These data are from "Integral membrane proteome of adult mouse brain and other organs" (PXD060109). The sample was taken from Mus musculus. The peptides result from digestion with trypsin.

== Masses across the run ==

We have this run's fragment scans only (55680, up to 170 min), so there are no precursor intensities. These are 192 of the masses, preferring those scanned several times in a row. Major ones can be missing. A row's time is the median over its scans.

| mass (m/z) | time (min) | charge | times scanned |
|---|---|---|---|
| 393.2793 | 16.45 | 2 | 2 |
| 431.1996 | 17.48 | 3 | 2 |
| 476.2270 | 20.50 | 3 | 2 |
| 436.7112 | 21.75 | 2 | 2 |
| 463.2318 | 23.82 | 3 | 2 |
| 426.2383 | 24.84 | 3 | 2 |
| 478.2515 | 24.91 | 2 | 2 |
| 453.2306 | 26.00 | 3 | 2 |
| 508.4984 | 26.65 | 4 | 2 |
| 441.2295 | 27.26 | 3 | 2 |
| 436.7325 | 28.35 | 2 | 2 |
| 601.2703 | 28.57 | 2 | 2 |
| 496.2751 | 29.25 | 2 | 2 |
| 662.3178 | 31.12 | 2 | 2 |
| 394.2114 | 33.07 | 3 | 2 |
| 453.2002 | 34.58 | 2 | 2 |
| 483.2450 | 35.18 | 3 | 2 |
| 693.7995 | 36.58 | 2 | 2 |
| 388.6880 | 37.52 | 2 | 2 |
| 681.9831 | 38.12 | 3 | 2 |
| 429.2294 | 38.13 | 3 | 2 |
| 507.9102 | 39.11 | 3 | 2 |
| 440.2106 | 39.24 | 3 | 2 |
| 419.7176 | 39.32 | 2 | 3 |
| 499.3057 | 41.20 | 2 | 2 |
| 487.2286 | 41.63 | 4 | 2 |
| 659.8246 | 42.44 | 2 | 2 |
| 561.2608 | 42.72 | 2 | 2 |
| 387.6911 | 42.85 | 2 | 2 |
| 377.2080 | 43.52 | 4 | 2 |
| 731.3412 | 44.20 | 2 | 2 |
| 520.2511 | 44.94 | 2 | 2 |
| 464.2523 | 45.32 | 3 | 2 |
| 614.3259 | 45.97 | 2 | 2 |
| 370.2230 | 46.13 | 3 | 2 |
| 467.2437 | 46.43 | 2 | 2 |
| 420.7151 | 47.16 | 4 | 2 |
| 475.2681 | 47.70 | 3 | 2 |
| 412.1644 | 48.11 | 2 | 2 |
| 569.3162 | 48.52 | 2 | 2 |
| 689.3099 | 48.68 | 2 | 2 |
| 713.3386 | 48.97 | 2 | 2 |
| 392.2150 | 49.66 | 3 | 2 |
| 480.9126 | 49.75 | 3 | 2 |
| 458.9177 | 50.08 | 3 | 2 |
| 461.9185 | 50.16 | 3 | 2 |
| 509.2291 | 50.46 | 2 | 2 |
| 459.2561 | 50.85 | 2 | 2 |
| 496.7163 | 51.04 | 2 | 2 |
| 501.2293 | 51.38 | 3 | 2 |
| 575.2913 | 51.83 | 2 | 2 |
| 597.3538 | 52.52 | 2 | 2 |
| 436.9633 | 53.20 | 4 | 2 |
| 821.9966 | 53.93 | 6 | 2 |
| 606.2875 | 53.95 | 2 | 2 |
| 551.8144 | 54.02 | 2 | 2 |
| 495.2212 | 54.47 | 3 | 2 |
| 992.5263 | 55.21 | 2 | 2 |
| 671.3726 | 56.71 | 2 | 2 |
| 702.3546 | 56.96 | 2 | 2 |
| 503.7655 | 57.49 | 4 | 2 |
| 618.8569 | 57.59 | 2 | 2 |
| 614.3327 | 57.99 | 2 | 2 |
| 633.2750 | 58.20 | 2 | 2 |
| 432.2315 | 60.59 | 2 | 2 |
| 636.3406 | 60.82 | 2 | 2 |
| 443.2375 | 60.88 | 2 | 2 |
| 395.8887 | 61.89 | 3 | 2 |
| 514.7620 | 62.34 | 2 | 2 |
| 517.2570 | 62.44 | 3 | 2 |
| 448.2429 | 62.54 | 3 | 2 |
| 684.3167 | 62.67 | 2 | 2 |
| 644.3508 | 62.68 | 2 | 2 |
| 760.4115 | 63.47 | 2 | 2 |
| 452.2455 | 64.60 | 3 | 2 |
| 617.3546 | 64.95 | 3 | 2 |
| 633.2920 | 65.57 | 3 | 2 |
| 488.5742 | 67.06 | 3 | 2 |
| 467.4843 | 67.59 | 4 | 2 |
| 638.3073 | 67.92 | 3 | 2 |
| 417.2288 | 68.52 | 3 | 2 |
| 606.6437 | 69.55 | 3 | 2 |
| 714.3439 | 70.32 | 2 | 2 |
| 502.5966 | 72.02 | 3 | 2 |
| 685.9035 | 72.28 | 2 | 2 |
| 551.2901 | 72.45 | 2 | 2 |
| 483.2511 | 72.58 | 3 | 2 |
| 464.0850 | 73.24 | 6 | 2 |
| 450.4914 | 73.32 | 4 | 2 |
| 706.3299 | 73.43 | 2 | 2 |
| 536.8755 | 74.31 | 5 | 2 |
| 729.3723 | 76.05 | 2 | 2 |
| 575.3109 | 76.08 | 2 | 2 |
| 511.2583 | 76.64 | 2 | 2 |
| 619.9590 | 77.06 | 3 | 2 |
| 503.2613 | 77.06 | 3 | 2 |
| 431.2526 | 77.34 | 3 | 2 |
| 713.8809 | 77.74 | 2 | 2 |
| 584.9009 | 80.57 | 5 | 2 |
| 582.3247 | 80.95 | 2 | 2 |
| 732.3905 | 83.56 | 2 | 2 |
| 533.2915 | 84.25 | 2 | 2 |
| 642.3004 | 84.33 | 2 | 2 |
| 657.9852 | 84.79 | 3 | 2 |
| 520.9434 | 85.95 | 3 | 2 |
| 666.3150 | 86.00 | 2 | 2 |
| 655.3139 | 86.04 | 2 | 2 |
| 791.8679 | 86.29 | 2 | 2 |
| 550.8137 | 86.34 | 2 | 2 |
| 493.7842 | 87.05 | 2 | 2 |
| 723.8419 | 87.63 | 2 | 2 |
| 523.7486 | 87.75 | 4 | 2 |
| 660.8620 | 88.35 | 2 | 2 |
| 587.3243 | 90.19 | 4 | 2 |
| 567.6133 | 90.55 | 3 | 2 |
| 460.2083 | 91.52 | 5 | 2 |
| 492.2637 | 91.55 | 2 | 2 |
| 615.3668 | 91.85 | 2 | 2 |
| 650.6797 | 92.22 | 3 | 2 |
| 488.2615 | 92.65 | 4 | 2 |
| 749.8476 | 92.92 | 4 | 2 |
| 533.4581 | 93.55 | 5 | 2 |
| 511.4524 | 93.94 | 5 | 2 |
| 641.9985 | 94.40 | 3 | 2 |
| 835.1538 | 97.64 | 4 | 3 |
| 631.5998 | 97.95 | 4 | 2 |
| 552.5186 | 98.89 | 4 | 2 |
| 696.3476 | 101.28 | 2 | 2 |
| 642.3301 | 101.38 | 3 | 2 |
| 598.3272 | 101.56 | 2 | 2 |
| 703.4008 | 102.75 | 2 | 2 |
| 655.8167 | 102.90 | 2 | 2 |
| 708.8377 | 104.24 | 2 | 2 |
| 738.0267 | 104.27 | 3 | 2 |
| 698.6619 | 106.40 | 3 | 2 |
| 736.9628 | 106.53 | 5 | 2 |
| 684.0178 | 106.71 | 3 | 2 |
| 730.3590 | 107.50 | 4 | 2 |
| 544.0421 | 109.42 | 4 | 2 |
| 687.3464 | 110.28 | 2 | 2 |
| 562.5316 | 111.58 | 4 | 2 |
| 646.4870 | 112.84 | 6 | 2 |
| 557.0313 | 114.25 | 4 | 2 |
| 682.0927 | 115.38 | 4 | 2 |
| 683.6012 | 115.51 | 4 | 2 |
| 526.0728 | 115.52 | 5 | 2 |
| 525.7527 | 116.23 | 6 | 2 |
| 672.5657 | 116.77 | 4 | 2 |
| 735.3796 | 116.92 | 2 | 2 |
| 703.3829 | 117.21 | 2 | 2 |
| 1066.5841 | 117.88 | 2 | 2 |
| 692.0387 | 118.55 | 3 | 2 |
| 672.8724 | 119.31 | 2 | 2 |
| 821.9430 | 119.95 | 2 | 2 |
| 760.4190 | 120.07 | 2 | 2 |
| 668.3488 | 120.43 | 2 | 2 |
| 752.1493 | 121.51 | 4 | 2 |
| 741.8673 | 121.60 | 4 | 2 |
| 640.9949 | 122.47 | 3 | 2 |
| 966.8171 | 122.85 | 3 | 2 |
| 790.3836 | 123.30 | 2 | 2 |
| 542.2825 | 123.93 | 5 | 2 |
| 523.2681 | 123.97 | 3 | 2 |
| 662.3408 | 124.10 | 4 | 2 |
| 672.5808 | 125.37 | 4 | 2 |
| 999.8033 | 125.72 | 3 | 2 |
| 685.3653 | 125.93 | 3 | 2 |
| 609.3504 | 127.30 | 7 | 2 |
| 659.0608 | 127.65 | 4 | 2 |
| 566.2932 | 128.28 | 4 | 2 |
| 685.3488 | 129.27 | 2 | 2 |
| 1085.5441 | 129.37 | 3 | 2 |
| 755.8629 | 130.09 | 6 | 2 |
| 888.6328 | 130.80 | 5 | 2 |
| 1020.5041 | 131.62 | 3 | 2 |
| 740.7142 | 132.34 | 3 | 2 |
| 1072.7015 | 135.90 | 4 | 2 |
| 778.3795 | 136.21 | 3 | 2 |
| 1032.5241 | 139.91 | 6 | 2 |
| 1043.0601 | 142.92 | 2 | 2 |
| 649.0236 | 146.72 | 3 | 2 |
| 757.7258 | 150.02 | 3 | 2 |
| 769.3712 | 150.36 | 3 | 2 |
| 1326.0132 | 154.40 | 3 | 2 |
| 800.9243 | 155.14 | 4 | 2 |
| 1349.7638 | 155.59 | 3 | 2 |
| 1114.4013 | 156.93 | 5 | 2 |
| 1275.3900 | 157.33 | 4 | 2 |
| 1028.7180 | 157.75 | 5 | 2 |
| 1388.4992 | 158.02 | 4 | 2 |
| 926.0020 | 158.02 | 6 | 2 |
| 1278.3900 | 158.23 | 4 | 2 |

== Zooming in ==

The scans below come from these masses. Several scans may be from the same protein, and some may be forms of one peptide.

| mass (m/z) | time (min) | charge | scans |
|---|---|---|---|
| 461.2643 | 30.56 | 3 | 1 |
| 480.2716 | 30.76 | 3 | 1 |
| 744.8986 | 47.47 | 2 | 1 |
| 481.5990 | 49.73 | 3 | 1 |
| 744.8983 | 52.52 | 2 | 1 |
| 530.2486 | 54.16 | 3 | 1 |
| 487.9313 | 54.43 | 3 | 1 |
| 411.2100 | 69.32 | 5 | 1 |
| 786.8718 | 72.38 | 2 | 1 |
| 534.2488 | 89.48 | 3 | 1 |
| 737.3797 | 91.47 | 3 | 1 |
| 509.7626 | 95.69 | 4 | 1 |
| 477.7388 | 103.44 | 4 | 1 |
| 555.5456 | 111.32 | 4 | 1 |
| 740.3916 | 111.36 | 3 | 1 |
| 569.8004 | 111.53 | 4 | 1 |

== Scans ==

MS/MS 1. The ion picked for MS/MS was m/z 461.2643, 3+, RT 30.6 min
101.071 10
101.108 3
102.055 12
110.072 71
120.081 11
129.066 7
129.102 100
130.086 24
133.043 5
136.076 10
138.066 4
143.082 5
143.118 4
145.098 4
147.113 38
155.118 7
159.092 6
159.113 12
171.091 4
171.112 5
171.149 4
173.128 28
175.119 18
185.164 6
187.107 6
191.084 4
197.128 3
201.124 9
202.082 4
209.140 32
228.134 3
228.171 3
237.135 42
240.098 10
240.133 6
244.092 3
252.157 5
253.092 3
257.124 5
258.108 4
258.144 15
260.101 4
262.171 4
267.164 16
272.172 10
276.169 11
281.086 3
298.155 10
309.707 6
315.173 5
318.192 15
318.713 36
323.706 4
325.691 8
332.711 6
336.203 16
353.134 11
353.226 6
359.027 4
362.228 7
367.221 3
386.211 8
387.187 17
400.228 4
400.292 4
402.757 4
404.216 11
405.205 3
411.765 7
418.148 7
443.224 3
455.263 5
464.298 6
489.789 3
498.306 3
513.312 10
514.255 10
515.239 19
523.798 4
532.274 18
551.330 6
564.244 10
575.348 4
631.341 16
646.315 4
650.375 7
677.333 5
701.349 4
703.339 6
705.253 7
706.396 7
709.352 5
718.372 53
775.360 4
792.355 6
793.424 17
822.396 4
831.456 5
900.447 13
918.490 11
Top hit: HVVKSISVQQEK
Match confidence: 99%
Source protein: ATP synthase peripheral stalk subunit b, mitochondrial (Atp5pb, Q9CQQ7)
Fragment assignments: imm Q 101.071 | imm K 101.108 | imm E 102.055 | imm H 110.072 | y1-H2O 129.102 | y1-NH3 130.086 | y1 147.113 | int SV-CO 159.113 | int SI-CO 173.128 | int SV 187.107 | int SI 201.124 | a2 209.140 | int VQ 228.134 | int VK 228.171 | b2 237.135 | int QE-H2O 240.098 | int QQ 257.124 | int QE 258.108 | y2-H2O 258.144 | b5-H2O++ 267.164 | b5++ 276.169 | b3-H2O 318.192 | b6-H2O++ 323.706 | b6++ 332.711 | b3 336.203 | b7-H2O++ 367.221 | y3-NH3 387.187 | y3 404.216 | int SVQQ 443.224 | p-H2O+++ 455.263 | b4 464.298 | b9++ 489.789 | y9++ 523.798 | y4 532.274 | b5 551.330 | y5 631.341 | y6-NH3 701.349 | y6 718.372 | y7 831.456 | y8 918.490

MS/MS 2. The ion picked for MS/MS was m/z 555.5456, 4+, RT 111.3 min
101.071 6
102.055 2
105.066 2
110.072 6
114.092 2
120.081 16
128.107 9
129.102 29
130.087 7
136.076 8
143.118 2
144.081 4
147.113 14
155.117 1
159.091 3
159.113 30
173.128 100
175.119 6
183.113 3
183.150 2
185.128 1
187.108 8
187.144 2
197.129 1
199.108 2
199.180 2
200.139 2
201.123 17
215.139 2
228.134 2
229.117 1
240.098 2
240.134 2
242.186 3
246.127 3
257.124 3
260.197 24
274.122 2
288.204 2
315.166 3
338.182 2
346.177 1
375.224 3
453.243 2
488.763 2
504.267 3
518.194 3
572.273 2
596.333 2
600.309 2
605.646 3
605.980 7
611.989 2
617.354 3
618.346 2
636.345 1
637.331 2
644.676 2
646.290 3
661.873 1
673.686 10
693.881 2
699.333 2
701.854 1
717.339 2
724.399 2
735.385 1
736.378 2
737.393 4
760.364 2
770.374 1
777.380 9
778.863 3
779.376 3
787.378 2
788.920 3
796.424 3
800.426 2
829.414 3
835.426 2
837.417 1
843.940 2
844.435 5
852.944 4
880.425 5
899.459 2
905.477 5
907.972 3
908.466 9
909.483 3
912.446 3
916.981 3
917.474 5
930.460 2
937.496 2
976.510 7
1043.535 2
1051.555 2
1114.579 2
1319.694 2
Top hit: SISVQQEKETIAKC[Carbamidomethyl]IEDLK
Match confidence: 99%
Source protein: ATP synthase peripheral stalk subunit b, mitochondrial (Atp5pb, Q9CQQ7)
Fragment assignments: imm Q 101.071 | imm E 102.055 | y1-H2O 129.102 | y1-NH3 130.087 | y1 147.113 | int SV-CO 159.113 | a2 173.128 | b2-H2O 183.113 | int IA 185.128 | int SV 187.108 | int TI-CO 187.144 | int TI-H2O 197.129 | int AK 200.139 | b2 201.123 | int TI 215.139 | int VQ 228.134 | int DL 229.117 | y2-H2O 242.186 | int C[Carbamidomethyl]I-CO 246.127 | int QQ 257.124 | y2 260.197 | int C[Carbamidomethyl]I 274.122 | int SVQ 315.166 | y3 375.224 | y7++ 453.243 | y8++ 488.763 | y4 504.267 | int C[Carbamidomethyl]IED 518.194 | y5 617.354 | y16+++ 644.676 | y17+++ 673.686 | y12++ 724.399 | y6-NH3 760.364 | y6 777.380 | y13++ 788.920 | y14-H2O++ 843.940 | y14-NH3++ 844.435 | y14++ 852.944 | y7 905.477 | y15-H2O++ 907.972 | y15-NH3++ 908.466 | y15++ 916.981 | y8 976.510 | y11 1319.694

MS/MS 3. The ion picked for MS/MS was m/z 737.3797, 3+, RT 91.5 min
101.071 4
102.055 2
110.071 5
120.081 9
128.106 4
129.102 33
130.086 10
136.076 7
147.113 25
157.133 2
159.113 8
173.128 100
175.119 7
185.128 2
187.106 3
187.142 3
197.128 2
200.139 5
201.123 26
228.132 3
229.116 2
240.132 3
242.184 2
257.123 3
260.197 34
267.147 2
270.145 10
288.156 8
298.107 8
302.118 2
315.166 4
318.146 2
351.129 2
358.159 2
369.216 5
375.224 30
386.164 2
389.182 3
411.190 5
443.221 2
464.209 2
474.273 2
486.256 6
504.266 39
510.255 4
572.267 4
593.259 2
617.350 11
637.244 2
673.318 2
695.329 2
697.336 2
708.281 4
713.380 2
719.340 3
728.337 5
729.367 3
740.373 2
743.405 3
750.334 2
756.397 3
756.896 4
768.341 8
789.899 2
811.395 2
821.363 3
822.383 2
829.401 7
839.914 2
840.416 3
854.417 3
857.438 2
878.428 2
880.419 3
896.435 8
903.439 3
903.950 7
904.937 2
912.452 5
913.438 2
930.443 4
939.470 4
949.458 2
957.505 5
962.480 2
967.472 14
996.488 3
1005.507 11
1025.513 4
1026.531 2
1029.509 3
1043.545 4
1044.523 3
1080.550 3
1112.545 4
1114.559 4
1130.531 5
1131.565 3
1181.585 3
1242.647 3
Relative to scan 2, the neutral mass is about 9.04 Da lighter. Recurring here: that scan's b2, y1, y2, y3, y4 and y5. Shifted by that mass, divided by the ion's charge: scan 2's y6 to 768.341, y7 to 896.435, y8 to 967.472, y15++ to 912.452.
Top hit: SISVQQEKETIAKC[Trioxidation]IEDLK
Match confidence: 90%
Source protein: ATP synthase peripheral stalk subunit b, mitochondrial (Atp5pb, Q9CQQ7)
Fragment assignments: imm Q 101.071 | imm E 102.055 | y1-H2O 129.102 | y1-NH3 130.086 | y1 147.113 | int IA-CO 157.133 | int SV-CO 159.113 | a2 173.128 | int IA 185.128 | int SV 187.106 | int AK 200.139 | b2 201.123 | int VQ 228.132 | int DL 229.116 | y2-H2O 242.184 | int QQ 257.123 | y2 260.197 | b3-H2O 270.145 | b3 288.156 | int SVQ 315.166 | int IED 358.159 | b4-H2O 369.216 | y3 375.224 | int QQE 386.164 | int SVQQ 443.221 | y4-H2O 486.256 | y4 504.266 | y5 617.350 | b13-NH3++ 713.380 | y6-H2O 750.334 | y6 768.341 | y14-NH3++ 839.914 | y14-NH3++ 13C 840.416 | y7-H2O 878.428 | y7 896.435 | y15-H2O++ 903.439 | y15-NH3++ 903.950 | y15++ 912.452 | y8-H2O 949.458 | y8 967.472 | y17-H2O++ 996.488 | y17++ 1005.507 | b9 1029.509 | y9 1080.550 | b10-H2O 1112.545

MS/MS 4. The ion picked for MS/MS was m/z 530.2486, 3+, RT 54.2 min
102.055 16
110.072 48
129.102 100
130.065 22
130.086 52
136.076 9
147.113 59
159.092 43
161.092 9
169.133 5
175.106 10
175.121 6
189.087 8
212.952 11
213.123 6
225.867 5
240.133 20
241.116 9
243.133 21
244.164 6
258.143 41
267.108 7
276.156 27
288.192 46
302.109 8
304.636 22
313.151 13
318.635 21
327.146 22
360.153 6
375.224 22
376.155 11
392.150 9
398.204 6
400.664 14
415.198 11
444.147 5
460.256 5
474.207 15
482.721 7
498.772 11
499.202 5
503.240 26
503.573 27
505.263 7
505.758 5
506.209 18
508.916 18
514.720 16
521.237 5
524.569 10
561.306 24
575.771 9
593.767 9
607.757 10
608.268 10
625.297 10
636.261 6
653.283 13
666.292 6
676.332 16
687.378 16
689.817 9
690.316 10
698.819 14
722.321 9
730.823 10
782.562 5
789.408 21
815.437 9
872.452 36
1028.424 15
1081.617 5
Top hit: KEEEHM[Oxidation]IDWVEK
Match confidence: 99%
Source protein: ATP synthase peripheral stalk subunit b, mitochondrial (Atp5pb, Q9CQQ7)
Fragment assignments: imm E 102.055 | imm H 110.072 | y1-H2O 129.102 | y1-NH3 130.086 | y1 147.113 | imm W 159.092 | b2-H2O 240.133 | b2-NH3 241.116 | b2 258.143 | int EH 267.108 | y2 276.156 | int DW 302.109 | b5-NH3++ 318.635 | b5++ 327.146 | y3 375.224 | b6-NH3++ 392.150 | b6++ 400.664 | int IDW 415.198 | b4-NH3 499.202 | b8-NH3++ 506.209 | p-CH4SO+++ 508.916 | b8++ 514.720 | p-NH3+++ 524.569 | y4 561.306 | b9++ 607.757 | b5-NH3 636.261 | b5 653.283 | y10++ 666.292 | y5 676.332 | y11-CH4SO++ 698.819 | y11-NH3++ 722.321 | y11++ 730.823 | y6 789.408 | y7-CH4SO 872.452 | b8 1028.424

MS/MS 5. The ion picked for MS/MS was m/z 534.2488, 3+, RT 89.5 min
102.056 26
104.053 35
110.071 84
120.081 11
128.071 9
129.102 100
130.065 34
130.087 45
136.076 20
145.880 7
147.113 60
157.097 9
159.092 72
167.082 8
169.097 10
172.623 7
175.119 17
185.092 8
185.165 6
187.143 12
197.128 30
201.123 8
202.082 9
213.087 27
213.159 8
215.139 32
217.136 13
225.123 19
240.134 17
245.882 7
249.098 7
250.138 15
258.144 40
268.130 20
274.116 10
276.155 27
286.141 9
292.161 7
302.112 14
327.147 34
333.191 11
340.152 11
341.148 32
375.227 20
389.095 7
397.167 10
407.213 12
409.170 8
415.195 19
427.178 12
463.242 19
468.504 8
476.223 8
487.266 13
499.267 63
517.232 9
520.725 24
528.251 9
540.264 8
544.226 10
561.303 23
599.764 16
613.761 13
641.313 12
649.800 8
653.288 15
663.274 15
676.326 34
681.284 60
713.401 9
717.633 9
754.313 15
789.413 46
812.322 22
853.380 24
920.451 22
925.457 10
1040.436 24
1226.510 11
Against scan 4, the neutral mass is about 12.00 Da heavier. The peaks in common include scan 4's y1, y2, y3, y4, y5 and y6. Shifted by that mass, divided by the ion's charge: that scan's b8 to 1040.436, b8++ to 520.725, b9++ to 613.761.
Top hit: [Formyl]-KEEEHMIDWVEK
Match confidence: 90%
Source protein: ATP synthase peripheral stalk subunit b, mitochondrial (Atp5pb, Q9CQQ7)
Fragment assignments: imm E 102.056 | imm M 104.053 | imm H 110.071 | a1 129.102 | y1-NH3 130.087 | y1 147.113 | b1 157.097 | imm W 159.092 | a2 258.144 | b2-H2O 268.130 | int DW-CO 274.116 | y2 276.155 | b2 286.141 | int DW 302.112 | b5++ 341.148 | y3 375.227 | b3-H2O 397.167 | int IDW 415.195 | b8++ 520.725 | p-H2O+++ 528.251 | b4 544.226 | y4 561.303 | b9++ 613.761 | y10-NH3++ 649.800 | a5 653.288 | b5-H2O 663.274 | y5 676.326 | b5 681.284 | y6 789.413 | b6 812.322 | y7 920.451 | b8 1040.436 | b9 1226.510

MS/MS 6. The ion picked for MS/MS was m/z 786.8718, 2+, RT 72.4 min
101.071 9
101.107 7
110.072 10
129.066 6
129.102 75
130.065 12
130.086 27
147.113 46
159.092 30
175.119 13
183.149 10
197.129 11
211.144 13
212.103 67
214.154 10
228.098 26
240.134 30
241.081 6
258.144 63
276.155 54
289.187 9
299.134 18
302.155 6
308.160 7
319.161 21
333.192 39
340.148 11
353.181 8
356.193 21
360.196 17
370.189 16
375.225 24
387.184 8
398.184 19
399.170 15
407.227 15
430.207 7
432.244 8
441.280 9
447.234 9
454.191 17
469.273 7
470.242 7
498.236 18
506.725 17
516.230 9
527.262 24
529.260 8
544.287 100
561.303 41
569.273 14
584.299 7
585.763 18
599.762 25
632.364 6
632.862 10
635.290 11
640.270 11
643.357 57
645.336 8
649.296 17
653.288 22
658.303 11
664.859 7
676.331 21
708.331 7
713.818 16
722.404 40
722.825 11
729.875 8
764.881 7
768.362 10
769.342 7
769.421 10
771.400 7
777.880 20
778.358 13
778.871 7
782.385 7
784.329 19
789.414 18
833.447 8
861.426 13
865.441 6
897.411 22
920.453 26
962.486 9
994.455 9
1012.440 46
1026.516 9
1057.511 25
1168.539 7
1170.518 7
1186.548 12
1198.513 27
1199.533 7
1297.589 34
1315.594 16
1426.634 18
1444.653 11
Compared with scan 4, the neutral mass is about 15.99 Da lighter. Shared peaks include scan 4's b2, b5, y1, y2, y3, y4, y5 and y6. Shifted by that mass, divided by the ion's charge: that scan's b8 to 1012.440, b8++ to 506.725, b9++ to 599.762, y10++ to 658.303, y11++ to 722.825.
Top hit: KEEEHMIDWVEK
Match confidence: 99%
Source protein: ATP synthase peripheral stalk subunit b, mitochondrial (Atp5pb, Q9CQQ7)
Fragment assignments: a1 101.107 | imm H 110.072 | y1-H2O 129.102 | y1-NH3 130.086 | y1 147.113 | imm W 159.092 | b2-H2O 240.134 | b2 258.144 | y2 276.155 | y3 375.225 | b3 387.184 | b8++ 506.725 | b4 516.230 | y8++ 529.260 | y4 561.303 | b9++ 599.762 | b10++ 649.296 | b5 653.288 | y10++ 658.303 | y5 676.331 | b11++ 713.818 | y11++ 722.825 | y6-H2O 771.400 | p-NH3++ 778.358 | b6 784.329 | y6 789.414 | b7 897.411 | y7 920.453 | b8 1012.440 | y8 1057.511 | y9-H2O 1168.539 | a9 1170.518 | y9 1186.548 | b9 1198.513 | b10 1297.589 | y10 1315.594 | b11 1426.634 | y11 1444.653

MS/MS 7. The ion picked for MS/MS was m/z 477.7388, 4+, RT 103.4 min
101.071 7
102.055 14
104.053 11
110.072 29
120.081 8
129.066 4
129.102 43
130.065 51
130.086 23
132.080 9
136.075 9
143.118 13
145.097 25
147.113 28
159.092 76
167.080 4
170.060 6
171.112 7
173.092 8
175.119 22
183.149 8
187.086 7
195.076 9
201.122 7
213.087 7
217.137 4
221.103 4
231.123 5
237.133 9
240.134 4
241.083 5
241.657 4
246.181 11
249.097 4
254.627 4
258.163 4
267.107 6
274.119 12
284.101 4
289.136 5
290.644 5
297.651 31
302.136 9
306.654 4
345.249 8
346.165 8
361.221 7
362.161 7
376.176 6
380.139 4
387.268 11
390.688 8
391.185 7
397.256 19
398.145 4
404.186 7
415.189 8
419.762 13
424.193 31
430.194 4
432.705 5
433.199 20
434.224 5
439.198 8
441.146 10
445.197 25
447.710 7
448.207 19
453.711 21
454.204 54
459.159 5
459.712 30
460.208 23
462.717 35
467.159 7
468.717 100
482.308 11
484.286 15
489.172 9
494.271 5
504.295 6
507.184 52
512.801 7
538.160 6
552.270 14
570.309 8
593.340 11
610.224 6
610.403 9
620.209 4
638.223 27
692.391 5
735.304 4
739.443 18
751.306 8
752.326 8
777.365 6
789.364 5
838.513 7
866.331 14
Top hit: EEEHMIDWVEKHVVK
Match confidence: 99%
Source protein: ATP synthase peripheral stalk subunit b, mitochondrial (Atp5pb, Q9CQQ7)
Fragment assignments: a1 102.055 | imm M 104.053 | imm H 110.072 | y1-H2O 129.102 | y1-NH3 130.086 | y1 147.113 | imm W 159.092 | b2-H2O 241.083 | y4++ 241.657 | y2 246.181 | y3 345.249 | y6-H2O++ 361.221 | y7++ 419.762 | y4 482.308 | int VEKH 494.271 | b4-H2O 507.184 | y8++ 512.801 | y9++ 570.309 | y5 610.403 | b5-H2O 638.223 | y6 739.443 | b6-H2O 751.306 | y7 838.513 | b7-H2O 866.331

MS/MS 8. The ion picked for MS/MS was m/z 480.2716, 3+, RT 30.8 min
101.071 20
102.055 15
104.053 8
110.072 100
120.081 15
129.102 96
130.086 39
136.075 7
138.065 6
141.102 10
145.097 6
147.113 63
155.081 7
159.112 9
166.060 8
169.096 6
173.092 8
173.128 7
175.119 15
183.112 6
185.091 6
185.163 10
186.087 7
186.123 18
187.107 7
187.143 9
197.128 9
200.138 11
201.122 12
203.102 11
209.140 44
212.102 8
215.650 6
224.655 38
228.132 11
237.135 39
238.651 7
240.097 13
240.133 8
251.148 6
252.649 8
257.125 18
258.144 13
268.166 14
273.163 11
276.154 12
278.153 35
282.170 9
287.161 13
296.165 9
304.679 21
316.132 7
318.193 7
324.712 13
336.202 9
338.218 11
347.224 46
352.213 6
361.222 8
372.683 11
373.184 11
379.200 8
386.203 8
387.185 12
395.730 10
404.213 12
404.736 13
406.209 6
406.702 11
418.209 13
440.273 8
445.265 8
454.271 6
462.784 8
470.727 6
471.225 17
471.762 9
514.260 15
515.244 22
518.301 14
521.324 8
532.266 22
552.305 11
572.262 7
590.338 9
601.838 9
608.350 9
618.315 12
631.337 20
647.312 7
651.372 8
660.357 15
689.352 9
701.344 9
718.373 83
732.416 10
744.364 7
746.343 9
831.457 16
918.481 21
Compared with scan 1, this peptide measures about 57.02 Da heavier. Recurring here: scan 1's b3, y1, y3, y4, y5, y6, y7 and y8. Shifted by that mass, divided by the ion's charge: that scan's b4 to 521.324, b5 to 608.350, b5++ to 304.679, b6++ to 361.222, b9++ to 518.301.
Top hit: HVVK[Carbamidomethyl]SISVQQEK
Match confidence: 90%
Source protein: ATP synthase peripheral stalk subunit b, mitochondrial (Atp5pb, Q9CQQ7)
Fragment assignments: imm Q 101.071 | imm E 102.055 | imm H 110.072 | y1-H2O 129.102 | y1-NH3 130.086 | y1 147.113 | int SV-CO 159.112 | int SV-H2O 169.096 | int SI-CO 173.128 | int SI-H2O 183.112 | int SV 187.107 | int VQ-CO 200.138 | int SI 201.122 | a2 209.140 | int VQ 228.132 | b2 237.135 | b4-NH3++ 252.649 | int QQ 257.125 | y2-H2O 258.144 | y2 276.154 | b5-NH3++ 296.165 | b5++ 304.679 | b3-H2O 318.193 | b3 336.202 | b6-H2O++ 352.213 | b6++ 361.222 | y3-H2O 386.203 | y3-NH3 387.185 | b7-H2O++ 395.730 | y3 404.213 | b7++ 404.736 | b8-H2O++ 445.265 | b8++ 454.271 | y4-H2O 514.260 | y4-NH3 515.244 | b9++ 518.301 | b4 521.324 | y4 532.266 | y9++ 552.305 | b5-H2O 590.338 | y10++ 601.838 | b5 608.350 | y5 631.337 | y11++ 651.372 | y6-NH3 701.344 | y6 718.373 | y7 831.457 | y8 918.481

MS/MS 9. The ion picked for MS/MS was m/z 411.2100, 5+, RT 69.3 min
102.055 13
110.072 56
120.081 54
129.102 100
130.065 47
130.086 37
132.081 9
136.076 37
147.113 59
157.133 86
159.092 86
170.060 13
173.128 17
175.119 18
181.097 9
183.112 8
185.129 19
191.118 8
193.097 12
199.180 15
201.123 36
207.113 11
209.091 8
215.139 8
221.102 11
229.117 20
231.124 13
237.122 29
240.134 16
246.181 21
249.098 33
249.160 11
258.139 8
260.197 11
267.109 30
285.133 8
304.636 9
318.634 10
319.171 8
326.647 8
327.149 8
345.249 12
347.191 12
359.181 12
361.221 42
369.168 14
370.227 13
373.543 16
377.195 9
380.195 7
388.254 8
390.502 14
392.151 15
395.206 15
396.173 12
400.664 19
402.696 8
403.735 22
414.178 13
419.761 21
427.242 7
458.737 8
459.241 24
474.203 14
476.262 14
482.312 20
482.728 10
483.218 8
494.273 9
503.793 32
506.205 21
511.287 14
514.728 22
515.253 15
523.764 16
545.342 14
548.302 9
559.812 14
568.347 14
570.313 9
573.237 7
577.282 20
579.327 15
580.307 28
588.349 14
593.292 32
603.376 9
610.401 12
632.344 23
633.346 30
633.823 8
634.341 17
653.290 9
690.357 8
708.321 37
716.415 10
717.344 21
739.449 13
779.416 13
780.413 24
Relative to scan 4, the neutral mass is about 463.29 Da heavier. Recurring here: scan 4's b5, b5++, b6++, b8++ and y1. Shifted by that mass: scan 4's y2 to 739.449 (y6 here).
Top hit: KEEEHM[Oxidation]IDWVEKHVVK
Match confidence: 99%
Source protein: ATP synthase peripheral stalk subunit b, mitochondrial (Atp5pb, Q9CQQ7)
Fragment assignments: imm E 102.055 | imm H 110.072 | y1-H2O 129.102 | y1-NH3 130.086 | y1 147.113 | imm W 159.092 | y3++ 173.128 | b2-H2O 240.134 | y2 246.181 | b5-NH3++ 318.634 | b5++ 327.149 | y3 345.249 | y6-H2O++ 361.221 | y6++ 370.227 | int EKH-H2O 377.195 | b6-NH3++ 392.151 | int EKH 395.206 | b6++ 400.664 | y7++ 419.761 | y4 482.312 | int VEKH 494.273 | y8-H2O++ 503.793 | b8-NH3++ 506.205 | b8++ 514.728 | y9++ 570.313 | y5 610.401 | b5 653.290 | y6 739.449

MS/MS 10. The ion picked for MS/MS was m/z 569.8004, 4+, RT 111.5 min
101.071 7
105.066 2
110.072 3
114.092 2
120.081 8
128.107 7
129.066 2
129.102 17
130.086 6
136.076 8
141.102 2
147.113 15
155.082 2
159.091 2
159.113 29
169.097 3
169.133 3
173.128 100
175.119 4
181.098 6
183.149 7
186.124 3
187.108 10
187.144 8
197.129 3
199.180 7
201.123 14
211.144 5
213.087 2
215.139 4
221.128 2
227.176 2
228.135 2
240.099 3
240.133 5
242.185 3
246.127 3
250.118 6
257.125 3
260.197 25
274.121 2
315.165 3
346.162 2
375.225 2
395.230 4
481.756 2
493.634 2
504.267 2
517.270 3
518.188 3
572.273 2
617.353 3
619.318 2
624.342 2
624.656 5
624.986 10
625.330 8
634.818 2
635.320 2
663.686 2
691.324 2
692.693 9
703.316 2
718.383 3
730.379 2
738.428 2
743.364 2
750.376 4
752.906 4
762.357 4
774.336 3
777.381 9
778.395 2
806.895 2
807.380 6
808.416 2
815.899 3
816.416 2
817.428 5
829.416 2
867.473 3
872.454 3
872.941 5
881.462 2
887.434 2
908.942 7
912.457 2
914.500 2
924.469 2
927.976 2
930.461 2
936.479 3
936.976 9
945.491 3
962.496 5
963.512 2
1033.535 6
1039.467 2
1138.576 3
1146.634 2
Relative to scan 2, this peptide measures about 57.02 Da heavier. Shared peaks include scan 2's b2, y1, y2, y3, y4, y5 and y6. Moved by the same mass, divided by the ion's charge: scan 2's y7 to 962.496, y7++ to 481.756, y8 to 1033.535, y8++ to 517.270, y12++ to 752.906.
Top hit: SISVQQEKETIAK[Carbamidomethyl]C[Carbamidomethyl]IEDLK
Match confidence: 90%
Source protein: ATP synthase peripheral stalk subunit b, mitochondrial (Atp5pb, Q9CQQ7)
Fragment assignments: imm Q 101.071 | y1-H2O 129.102 | y1-NH3 130.086 | y1 147.113 | int SV-CO 159.113 | int SV-H2O 169.097 | a2 173.128 | int SV 187.108 | int TI-CO 187.144 | int TI-H2O 197.129 | b2 201.123 | int TI 215.139 | int VQ 228.135 | y2-H2O 242.185 | int C[Carbamidomethyl]I-CO 246.127 | int QQ 257.125 | y2 260.197 | int C[Carbamidomethyl]I 274.121 | int SVQ 315.165 | y3 375.225 | y7++ 481.756 | y4 504.267 | y8++ 517.270 | y5 617.353 | y10++ 624.342 | b6-H2O 625.330 | y16+++ 663.686 | y17+++ 692.693 | y18+++ 730.379 | y12++ 752.906 | y6 777.381 | y13-H2O++ 808.416 | y13++ 817.428 | y14-H2O++ 872.454 | y14-NH3++ 872.941 | y14++ 881.462 | y15-H2O++ 936.479 | y15-NH3++ 936.976 | y15++ 945.491 | y7 962.496 | y8 1033.535 | y9 1146.634

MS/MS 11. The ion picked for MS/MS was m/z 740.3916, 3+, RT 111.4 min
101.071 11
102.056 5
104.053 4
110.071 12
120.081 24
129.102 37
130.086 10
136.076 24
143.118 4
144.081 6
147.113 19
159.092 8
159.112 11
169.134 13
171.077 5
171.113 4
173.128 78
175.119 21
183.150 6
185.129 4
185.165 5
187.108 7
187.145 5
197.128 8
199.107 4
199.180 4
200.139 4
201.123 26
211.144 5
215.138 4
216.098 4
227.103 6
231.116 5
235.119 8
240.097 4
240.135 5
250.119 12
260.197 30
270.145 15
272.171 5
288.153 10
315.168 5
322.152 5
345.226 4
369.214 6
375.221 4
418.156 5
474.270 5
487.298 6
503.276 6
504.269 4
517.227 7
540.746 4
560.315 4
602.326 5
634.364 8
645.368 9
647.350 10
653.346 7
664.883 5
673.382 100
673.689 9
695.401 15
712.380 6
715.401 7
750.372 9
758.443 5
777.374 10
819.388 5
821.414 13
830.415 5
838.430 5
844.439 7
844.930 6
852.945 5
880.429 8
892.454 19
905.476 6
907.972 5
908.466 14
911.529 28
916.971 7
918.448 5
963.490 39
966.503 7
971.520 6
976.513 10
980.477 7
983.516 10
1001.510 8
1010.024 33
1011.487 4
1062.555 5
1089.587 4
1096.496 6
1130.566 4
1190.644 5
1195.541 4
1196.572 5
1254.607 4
Same neutral mass as scan 2, at another charge and at about the same time. Recurring here: scan 2's y3, y4, y6, y7, y8, y14++, y15++ and y17+++.
Top hit: SISVQQEKETIAKC[Carbamidomethyl]IEDLK
Match confidence: 99%
Source protein: ATP synthase peripheral stalk subunit b, mitochondrial (Atp5pb, Q9CQQ7)
Fragment assignments: imm Q 101.071 | imm E 102.056 | y1-H2O 129.102 | y1-NH3 130.086 | y1 147.113 | a2 173.128 | b2 201.123 | y2 260.197 | b3-H2O 270.145 | b3 288.153 | int SVQ 315.168 | b4-H2O 369.214 | y3 375.221 | y4 504.269 | y17+++ 673.689 | y6 777.374 | y14-NH3++ 844.439 | y14++ 852.945 | y7 905.476 | y15-H2O++ 907.972 | y15-NH3++ 908.466 | y15++ 916.971 | y16++ 966.503 | y8 976.513 | b17++ 980.477 | y17-NH3++ 1001.510 | y17++ 1010.024 | y9 1089.587 | b10 1130.566 | y10 1190.644

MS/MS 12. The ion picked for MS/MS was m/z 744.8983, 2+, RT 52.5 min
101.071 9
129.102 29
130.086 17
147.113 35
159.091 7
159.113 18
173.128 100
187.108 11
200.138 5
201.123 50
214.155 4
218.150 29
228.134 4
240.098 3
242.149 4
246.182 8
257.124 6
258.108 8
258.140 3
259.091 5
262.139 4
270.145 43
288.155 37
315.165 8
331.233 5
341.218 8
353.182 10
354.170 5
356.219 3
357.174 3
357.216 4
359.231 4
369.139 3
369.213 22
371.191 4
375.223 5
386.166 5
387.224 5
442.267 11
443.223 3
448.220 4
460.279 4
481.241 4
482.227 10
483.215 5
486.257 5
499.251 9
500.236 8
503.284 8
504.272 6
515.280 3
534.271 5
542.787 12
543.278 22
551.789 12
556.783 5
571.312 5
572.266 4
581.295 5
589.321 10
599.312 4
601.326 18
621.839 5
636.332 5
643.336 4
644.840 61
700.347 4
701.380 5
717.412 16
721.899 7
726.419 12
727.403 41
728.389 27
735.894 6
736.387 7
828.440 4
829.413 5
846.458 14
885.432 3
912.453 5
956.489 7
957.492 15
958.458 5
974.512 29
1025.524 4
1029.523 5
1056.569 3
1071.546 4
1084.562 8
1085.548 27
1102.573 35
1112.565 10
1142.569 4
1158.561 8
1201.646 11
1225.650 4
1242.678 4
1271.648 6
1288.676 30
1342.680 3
Against scan 11, this peptide measures about 730.37 Da lighter. Recurring here: scan 11's b2, b3 and y1. Moved by the same mass, divided by the ion's charge: that scan's y10 to 460.279 (y4 here), y15++ to 551.789 (y9++ here), y16++ to 601.326 (y10++ here), y17++ to 644.840 (y11++ here).
Top hit: SISVQQEKET[Formyl]IAK
Match confidence: 90%
Source protein: ATP synthase peripheral stalk subunit b, mitochondrial (Atp5pb, Q9CQQ7)
Fragment assignments: imm Q 101.071 | y1-H2O 129.102 | y1-NH3 130.086 | y1 147.113 | int SV-CO 159.113 | a2 173.128 | int SV 187.108 | y2-H2O 200.138 | b2 201.123 | y2 218.150 | int VQ 228.134 | int QE-H2O 240.098 | int QQ 257.124 | int QE 258.108 | int ET[Formyl] 259.091 | b3-H2O 270.145 | b3 288.155 | int SVQ 315.165 | y3 331.233 | a4 359.231 | b4-H2O 369.213 | int QQE 386.166 | b4 387.224 | y4-H2O 442.267 | int SVQQ 443.223 | y4 460.279 | b5 515.280 | y9-H2O++ 542.787 | y9-NH3++ 543.278 | y9++ 551.789 | y5-H2O 571.312 | y5 589.321 | y10++ 601.326 | b11++ 636.332 | b6 643.336 | y11++ 644.840 | y12++ 701.380 | y6 717.412 | p-H2O++ 735.894 | p-NH3++ 736.387 | y7-H2O 828.440 | y7 846.458 | y8-NH3 957.492 | y8 974.512 | b9 1029.523 | y9-H2O 1084.562 | y9-NH3 1085.548 | y9 1102.573 | b10 1158.561 | y10 1201.646 | b11 1271.648 | y11 1288.676 | b12 1342.680

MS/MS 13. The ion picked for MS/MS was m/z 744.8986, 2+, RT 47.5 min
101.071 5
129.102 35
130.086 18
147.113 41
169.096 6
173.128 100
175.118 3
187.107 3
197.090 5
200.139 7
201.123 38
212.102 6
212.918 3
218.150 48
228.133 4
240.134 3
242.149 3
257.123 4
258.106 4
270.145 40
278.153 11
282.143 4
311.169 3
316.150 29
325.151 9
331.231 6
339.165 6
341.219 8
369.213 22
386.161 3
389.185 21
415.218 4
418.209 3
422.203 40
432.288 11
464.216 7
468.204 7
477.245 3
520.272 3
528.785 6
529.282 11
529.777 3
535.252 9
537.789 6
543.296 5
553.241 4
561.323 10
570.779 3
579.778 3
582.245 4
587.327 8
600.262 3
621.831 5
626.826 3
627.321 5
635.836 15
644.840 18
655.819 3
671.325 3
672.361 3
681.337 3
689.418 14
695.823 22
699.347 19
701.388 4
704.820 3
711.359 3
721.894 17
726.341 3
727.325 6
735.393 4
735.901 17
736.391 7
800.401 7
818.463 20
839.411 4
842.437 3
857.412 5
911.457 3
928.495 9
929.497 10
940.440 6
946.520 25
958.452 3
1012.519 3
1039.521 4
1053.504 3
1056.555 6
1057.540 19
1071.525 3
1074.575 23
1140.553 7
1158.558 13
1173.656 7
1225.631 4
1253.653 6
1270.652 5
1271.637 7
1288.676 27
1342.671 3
Same precursor as scan 12, but 5 min earlier. A modification may sit on another residue here, which would move the fragments between the two sites. Shared peaks include scan 12's b11, b12, y1, y2, y3, y11, y11++ and y12++.
Top hit: SIS[Formyl]VQQEKETIAK
Match confidence: 90%
Source protein: ATP synthase peripheral stalk subunit b, mitochondrial (Atp5pb, Q9CQQ7)
Fragment assignments: imm Q 101.071 | y1-H2O 129.102 | y1-NH3 130.086 | y1 147.113 | a2 173.128 | y2-H2O 200.139 | b2 201.123 | y2 218.150 | int VQ 228.133 | int QQ 257.123 | int QE 258.106 | b3 316.150 | y3 331.231 | b4 415.218 | y4 432.288 | y9-H2O++ 528.785 | y9-NH3++ 529.282 | y9++ 537.789 | y5 561.323 | b10-H2O++ 570.779 | b10++ 579.778 | y10++ 587.327 | b11-H2O++ 627.321 | y11-H2O++ 635.836 | y11++ 644.840 | b6 671.325 | y6 689.418 | y12++ 701.388 | p-H2O++ 735.901 | p-NH3++ 736.391 | y7 818.463 | b8-NH3 911.457 | y8-H2O 928.495 | y8-NH3 929.497 | y8 946.520 | y9-H2O 1056.555 | y9-NH3 1057.540 | y9 1074.575 | b10-H2O 1140.553 | b10 1158.558 | y10 1173.656 | b11-H2O 1253.653 | y11-H2O 1270.652 | b11 1271.637 | y11 1288.676 | b12 1342.671

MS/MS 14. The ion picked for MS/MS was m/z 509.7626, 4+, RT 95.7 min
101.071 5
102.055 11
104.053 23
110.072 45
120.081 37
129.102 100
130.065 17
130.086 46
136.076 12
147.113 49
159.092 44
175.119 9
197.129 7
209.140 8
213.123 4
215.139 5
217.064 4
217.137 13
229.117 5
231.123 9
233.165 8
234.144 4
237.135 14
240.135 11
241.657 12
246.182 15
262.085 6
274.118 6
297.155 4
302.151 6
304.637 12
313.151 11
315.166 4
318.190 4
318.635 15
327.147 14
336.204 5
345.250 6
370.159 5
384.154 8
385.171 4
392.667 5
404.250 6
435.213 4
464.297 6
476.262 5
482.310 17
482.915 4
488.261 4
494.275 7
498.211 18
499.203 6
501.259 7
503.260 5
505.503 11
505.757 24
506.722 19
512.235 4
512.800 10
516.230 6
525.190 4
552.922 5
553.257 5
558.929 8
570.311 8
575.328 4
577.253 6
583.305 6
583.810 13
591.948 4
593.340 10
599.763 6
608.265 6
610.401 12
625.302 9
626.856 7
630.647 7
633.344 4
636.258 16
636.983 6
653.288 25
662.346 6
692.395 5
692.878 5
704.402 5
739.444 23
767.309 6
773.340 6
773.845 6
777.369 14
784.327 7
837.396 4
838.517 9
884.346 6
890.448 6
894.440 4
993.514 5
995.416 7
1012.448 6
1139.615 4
Compared with scan 9, this peptide measures about 15.99 Da lighter. Shared peaks include scan 9's b5++, y1, y2, y3, y4, y5, y6 and y9++. Shifted by that mass, divided by the ion's charge: scan 9's b6++ to 392.667, b8++ to 506.722.
Top hit: KEEEHMIDWVEKHVVK
Match confidence: 99%
Source protein: ATP synthase peripheral stalk subunit b, mitochondrial (Atp5pb, Q9CQQ7)
Fragment assignments: imm E 102.055 | imm M 104.053 | imm H 110.072 | y1-H2O 129.102 | y1-NH3 130.086 | y1 147.113 | imm W 159.092 | int HV-CO 209.140 | int ID 229.117 | int HV 237.135 | b2-H2O 240.135 | y4++ 241.657 | y2 246.182 | b5-NH3++ 318.635 | b5++ 327.147 | int HVV 336.204 | y3 345.250 | b3-NH3 370.159 | b6-NH3++ 384.154 | b6++ 392.667 | y4-H2O 464.297 | y4 482.310 | int VEKH 494.275 | b4-H2O 498.211 | b4-NH3 499.203 | p-NH3++++ 505.503 | p-NH3++++ 13C 505.757 | b8++ 506.722 | y8++ 512.800 | b4 516.230 | int EEEH 525.190 | y9++ 570.311 | b9++ 599.763 | y5 610.401 | y10++ 626.856 | b15+++ 630.647 | b5-NH3 636.258 | b5 653.288 | y6 739.444 | b6-NH3 767.309 | b6 784.327 | b13-H2O++ 837.396 | y7 838.517 | b8-NH3 995.416 | b8 1012.448 | y9 1139.615

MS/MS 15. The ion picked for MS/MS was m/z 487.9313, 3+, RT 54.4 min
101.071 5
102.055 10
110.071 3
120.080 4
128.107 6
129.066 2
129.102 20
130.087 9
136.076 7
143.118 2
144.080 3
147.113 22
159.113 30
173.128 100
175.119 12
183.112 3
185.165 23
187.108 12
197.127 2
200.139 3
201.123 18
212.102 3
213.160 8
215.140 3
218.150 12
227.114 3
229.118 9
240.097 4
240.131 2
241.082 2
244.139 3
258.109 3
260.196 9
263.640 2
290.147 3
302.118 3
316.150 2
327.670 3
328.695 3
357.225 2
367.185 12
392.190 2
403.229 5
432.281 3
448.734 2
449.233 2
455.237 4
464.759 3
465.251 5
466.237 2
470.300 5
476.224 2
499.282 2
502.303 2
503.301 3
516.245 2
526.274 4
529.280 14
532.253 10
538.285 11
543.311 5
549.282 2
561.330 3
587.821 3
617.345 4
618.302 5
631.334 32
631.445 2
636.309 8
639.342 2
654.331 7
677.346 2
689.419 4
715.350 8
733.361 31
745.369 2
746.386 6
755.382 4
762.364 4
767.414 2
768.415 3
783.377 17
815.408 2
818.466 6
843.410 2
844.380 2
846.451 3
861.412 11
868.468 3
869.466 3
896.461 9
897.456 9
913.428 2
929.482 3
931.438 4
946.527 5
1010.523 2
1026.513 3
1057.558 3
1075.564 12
Against scan 12, this peptide measures about 27.01 Da lighter. Recurring here: scan 12's b2, y1 and y2. Moved by the same mass, divided by the ion's charge: that scan's y9 to 1075.564, y9++ to 538.285, y10++ to 587.821, y11++ to 631.334.
Top hit: SISVQ[Deamidated]QEKETIAK
Match confidence: 95%
Source protein: ATP synthase peripheral stalk subunit b, mitochondrial (Atp5pb, Q9CQQ7)
Fragment assignments: imm Q 101.071 | imm E 102.055 | y1-H2O 129.102 | y1-NH3 130.087 | y1 147.113 | a2 173.128 | b2-H2O 183.112 | y2-H2O 200.139 | b2 201.123 | y2 218.150 | int SVQ[Deamidated] 316.150 | y4 432.281 | y8-H2O++ 464.759 | y8-NH3++ 465.251 | y9-H2O++ 529.280 | y9++ 538.285 | y5-H2O 543.311 | y5 561.330 | y10++ 587.821 | y11++ 631.334 | y6 689.419 | y7 818.466 | y8 946.527 | y9-H2O 1057.558 | y9 1075.564

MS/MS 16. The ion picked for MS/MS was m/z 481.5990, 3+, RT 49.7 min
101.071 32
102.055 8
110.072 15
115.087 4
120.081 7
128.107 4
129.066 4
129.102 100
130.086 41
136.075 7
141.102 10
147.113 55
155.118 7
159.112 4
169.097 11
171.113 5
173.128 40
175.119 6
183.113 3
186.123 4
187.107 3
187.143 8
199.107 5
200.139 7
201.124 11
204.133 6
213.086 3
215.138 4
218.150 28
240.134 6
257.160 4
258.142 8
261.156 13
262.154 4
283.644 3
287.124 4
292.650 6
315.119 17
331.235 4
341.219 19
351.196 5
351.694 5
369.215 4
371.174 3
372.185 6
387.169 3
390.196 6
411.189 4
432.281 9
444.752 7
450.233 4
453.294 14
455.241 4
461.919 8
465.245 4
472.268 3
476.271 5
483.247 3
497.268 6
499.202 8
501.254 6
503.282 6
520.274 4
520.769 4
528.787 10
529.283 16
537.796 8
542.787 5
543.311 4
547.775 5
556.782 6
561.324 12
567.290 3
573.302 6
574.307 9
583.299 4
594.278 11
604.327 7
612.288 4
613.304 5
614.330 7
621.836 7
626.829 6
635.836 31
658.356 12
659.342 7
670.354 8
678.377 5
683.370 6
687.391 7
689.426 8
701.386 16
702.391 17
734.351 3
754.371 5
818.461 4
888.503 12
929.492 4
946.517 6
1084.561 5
Compared with scan 15, this peptide measures about 19.00 Da lighter. Shared peaks include that scan's b2, y1, y2, y4, y5, y6, y7 and y8. Shifted by that mass, divided by the ion's charge: that scan's y11++ to 621.836.
Top hit: SIS[Dehydrated]VQQEKETIAK
Match confidence: 85%
Source protein: ATP synthase peripheral stalk subunit b, mitochondrial (Atp5pb, Q9CQQ7)
Fragment assignments: imm Q 101.071 | imm E 102.055 | y1-H2O 129.102 | y1-NH3 130.086 | y1 147.113 | a2 173.128 | b2-H2O 183.113 | y2-H2O 200.139 | b2 201.124 | y2 218.150 | y3 331.235 | a4 341.219 | b4 369.215 | y4 432.281 | y8-NH3++ 465.245 | b5 497.268 | y9-H2O++ 528.787 | y9-NH3++ 529.283 | y9++ 537.796 | y5-H2O 543.311 | b10-H2O++ 547.775 | b10++ 556.782 | y5 561.324 | y11++ 621.836 | y12++ 678.377 | y6 689.426 | b7 754.371 | y7 818.461 | y8-NH3 929.492 | y8 946.517

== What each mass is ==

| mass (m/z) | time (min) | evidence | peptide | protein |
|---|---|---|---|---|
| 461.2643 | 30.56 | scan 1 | HVVKSISVQQEK | Atp5pb |
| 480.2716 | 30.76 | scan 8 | HVVK[Carbamidomethyl]SISVQQEK | Atp5pb |
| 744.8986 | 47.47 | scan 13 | SIS[Formyl]VQQEKETIAK | Atp5pb |
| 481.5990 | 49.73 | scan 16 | SIS[Dehydrated]VQQEKETIAK | Atp5pb |
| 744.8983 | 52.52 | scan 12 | SISVQQEKET[Formyl]IAK | Atp5pb |
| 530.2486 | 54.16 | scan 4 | KEEEHM[Oxidation]IDWVEK | Atp5pb |
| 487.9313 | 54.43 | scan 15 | SISVQ[Deamidated]QEKETIAK | Atp5pb |
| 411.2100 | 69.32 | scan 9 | KEEEHM[Oxidation]IDWVEKHVVK | Atp5pb |
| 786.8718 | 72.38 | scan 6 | KEEEHMIDWVEK | Atp5pb |
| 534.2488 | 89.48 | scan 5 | [Formyl]-KEEEHMIDWVEK | Atp5pb |
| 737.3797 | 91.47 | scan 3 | SISVQQEKETIAKC[Trioxidation]IEDLK | Atp5pb |
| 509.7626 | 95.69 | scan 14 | KEEEHMIDWVEKHVVK | Atp5pb |
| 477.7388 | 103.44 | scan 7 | EEEHMIDWVEKHVVK | Atp5pb |
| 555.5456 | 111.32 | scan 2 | SISVQQEKETIAKC[Carbamidomethyl]IEDLK | Atp5pb |
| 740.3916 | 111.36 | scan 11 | SISVQQEKETIAKC[Carbamidomethyl]IEDLK | Atp5pb |
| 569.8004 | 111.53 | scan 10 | SISVQQEKETIAK[Carbamidomethyl]C[Carbamidomethyl]IEDLK | Atp5pb |

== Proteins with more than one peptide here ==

- Scans 1, 2, 3, 4, 5, 6, 7, 8, 9, 10, 11, 12, 13, 14, 15 and 16: 6 peptides of ATP synthase peripheral stalk subunit b, mitochondrial (Atp5pb, Q9CQQ7). These scans cover residues 210-244 of its 256 residues.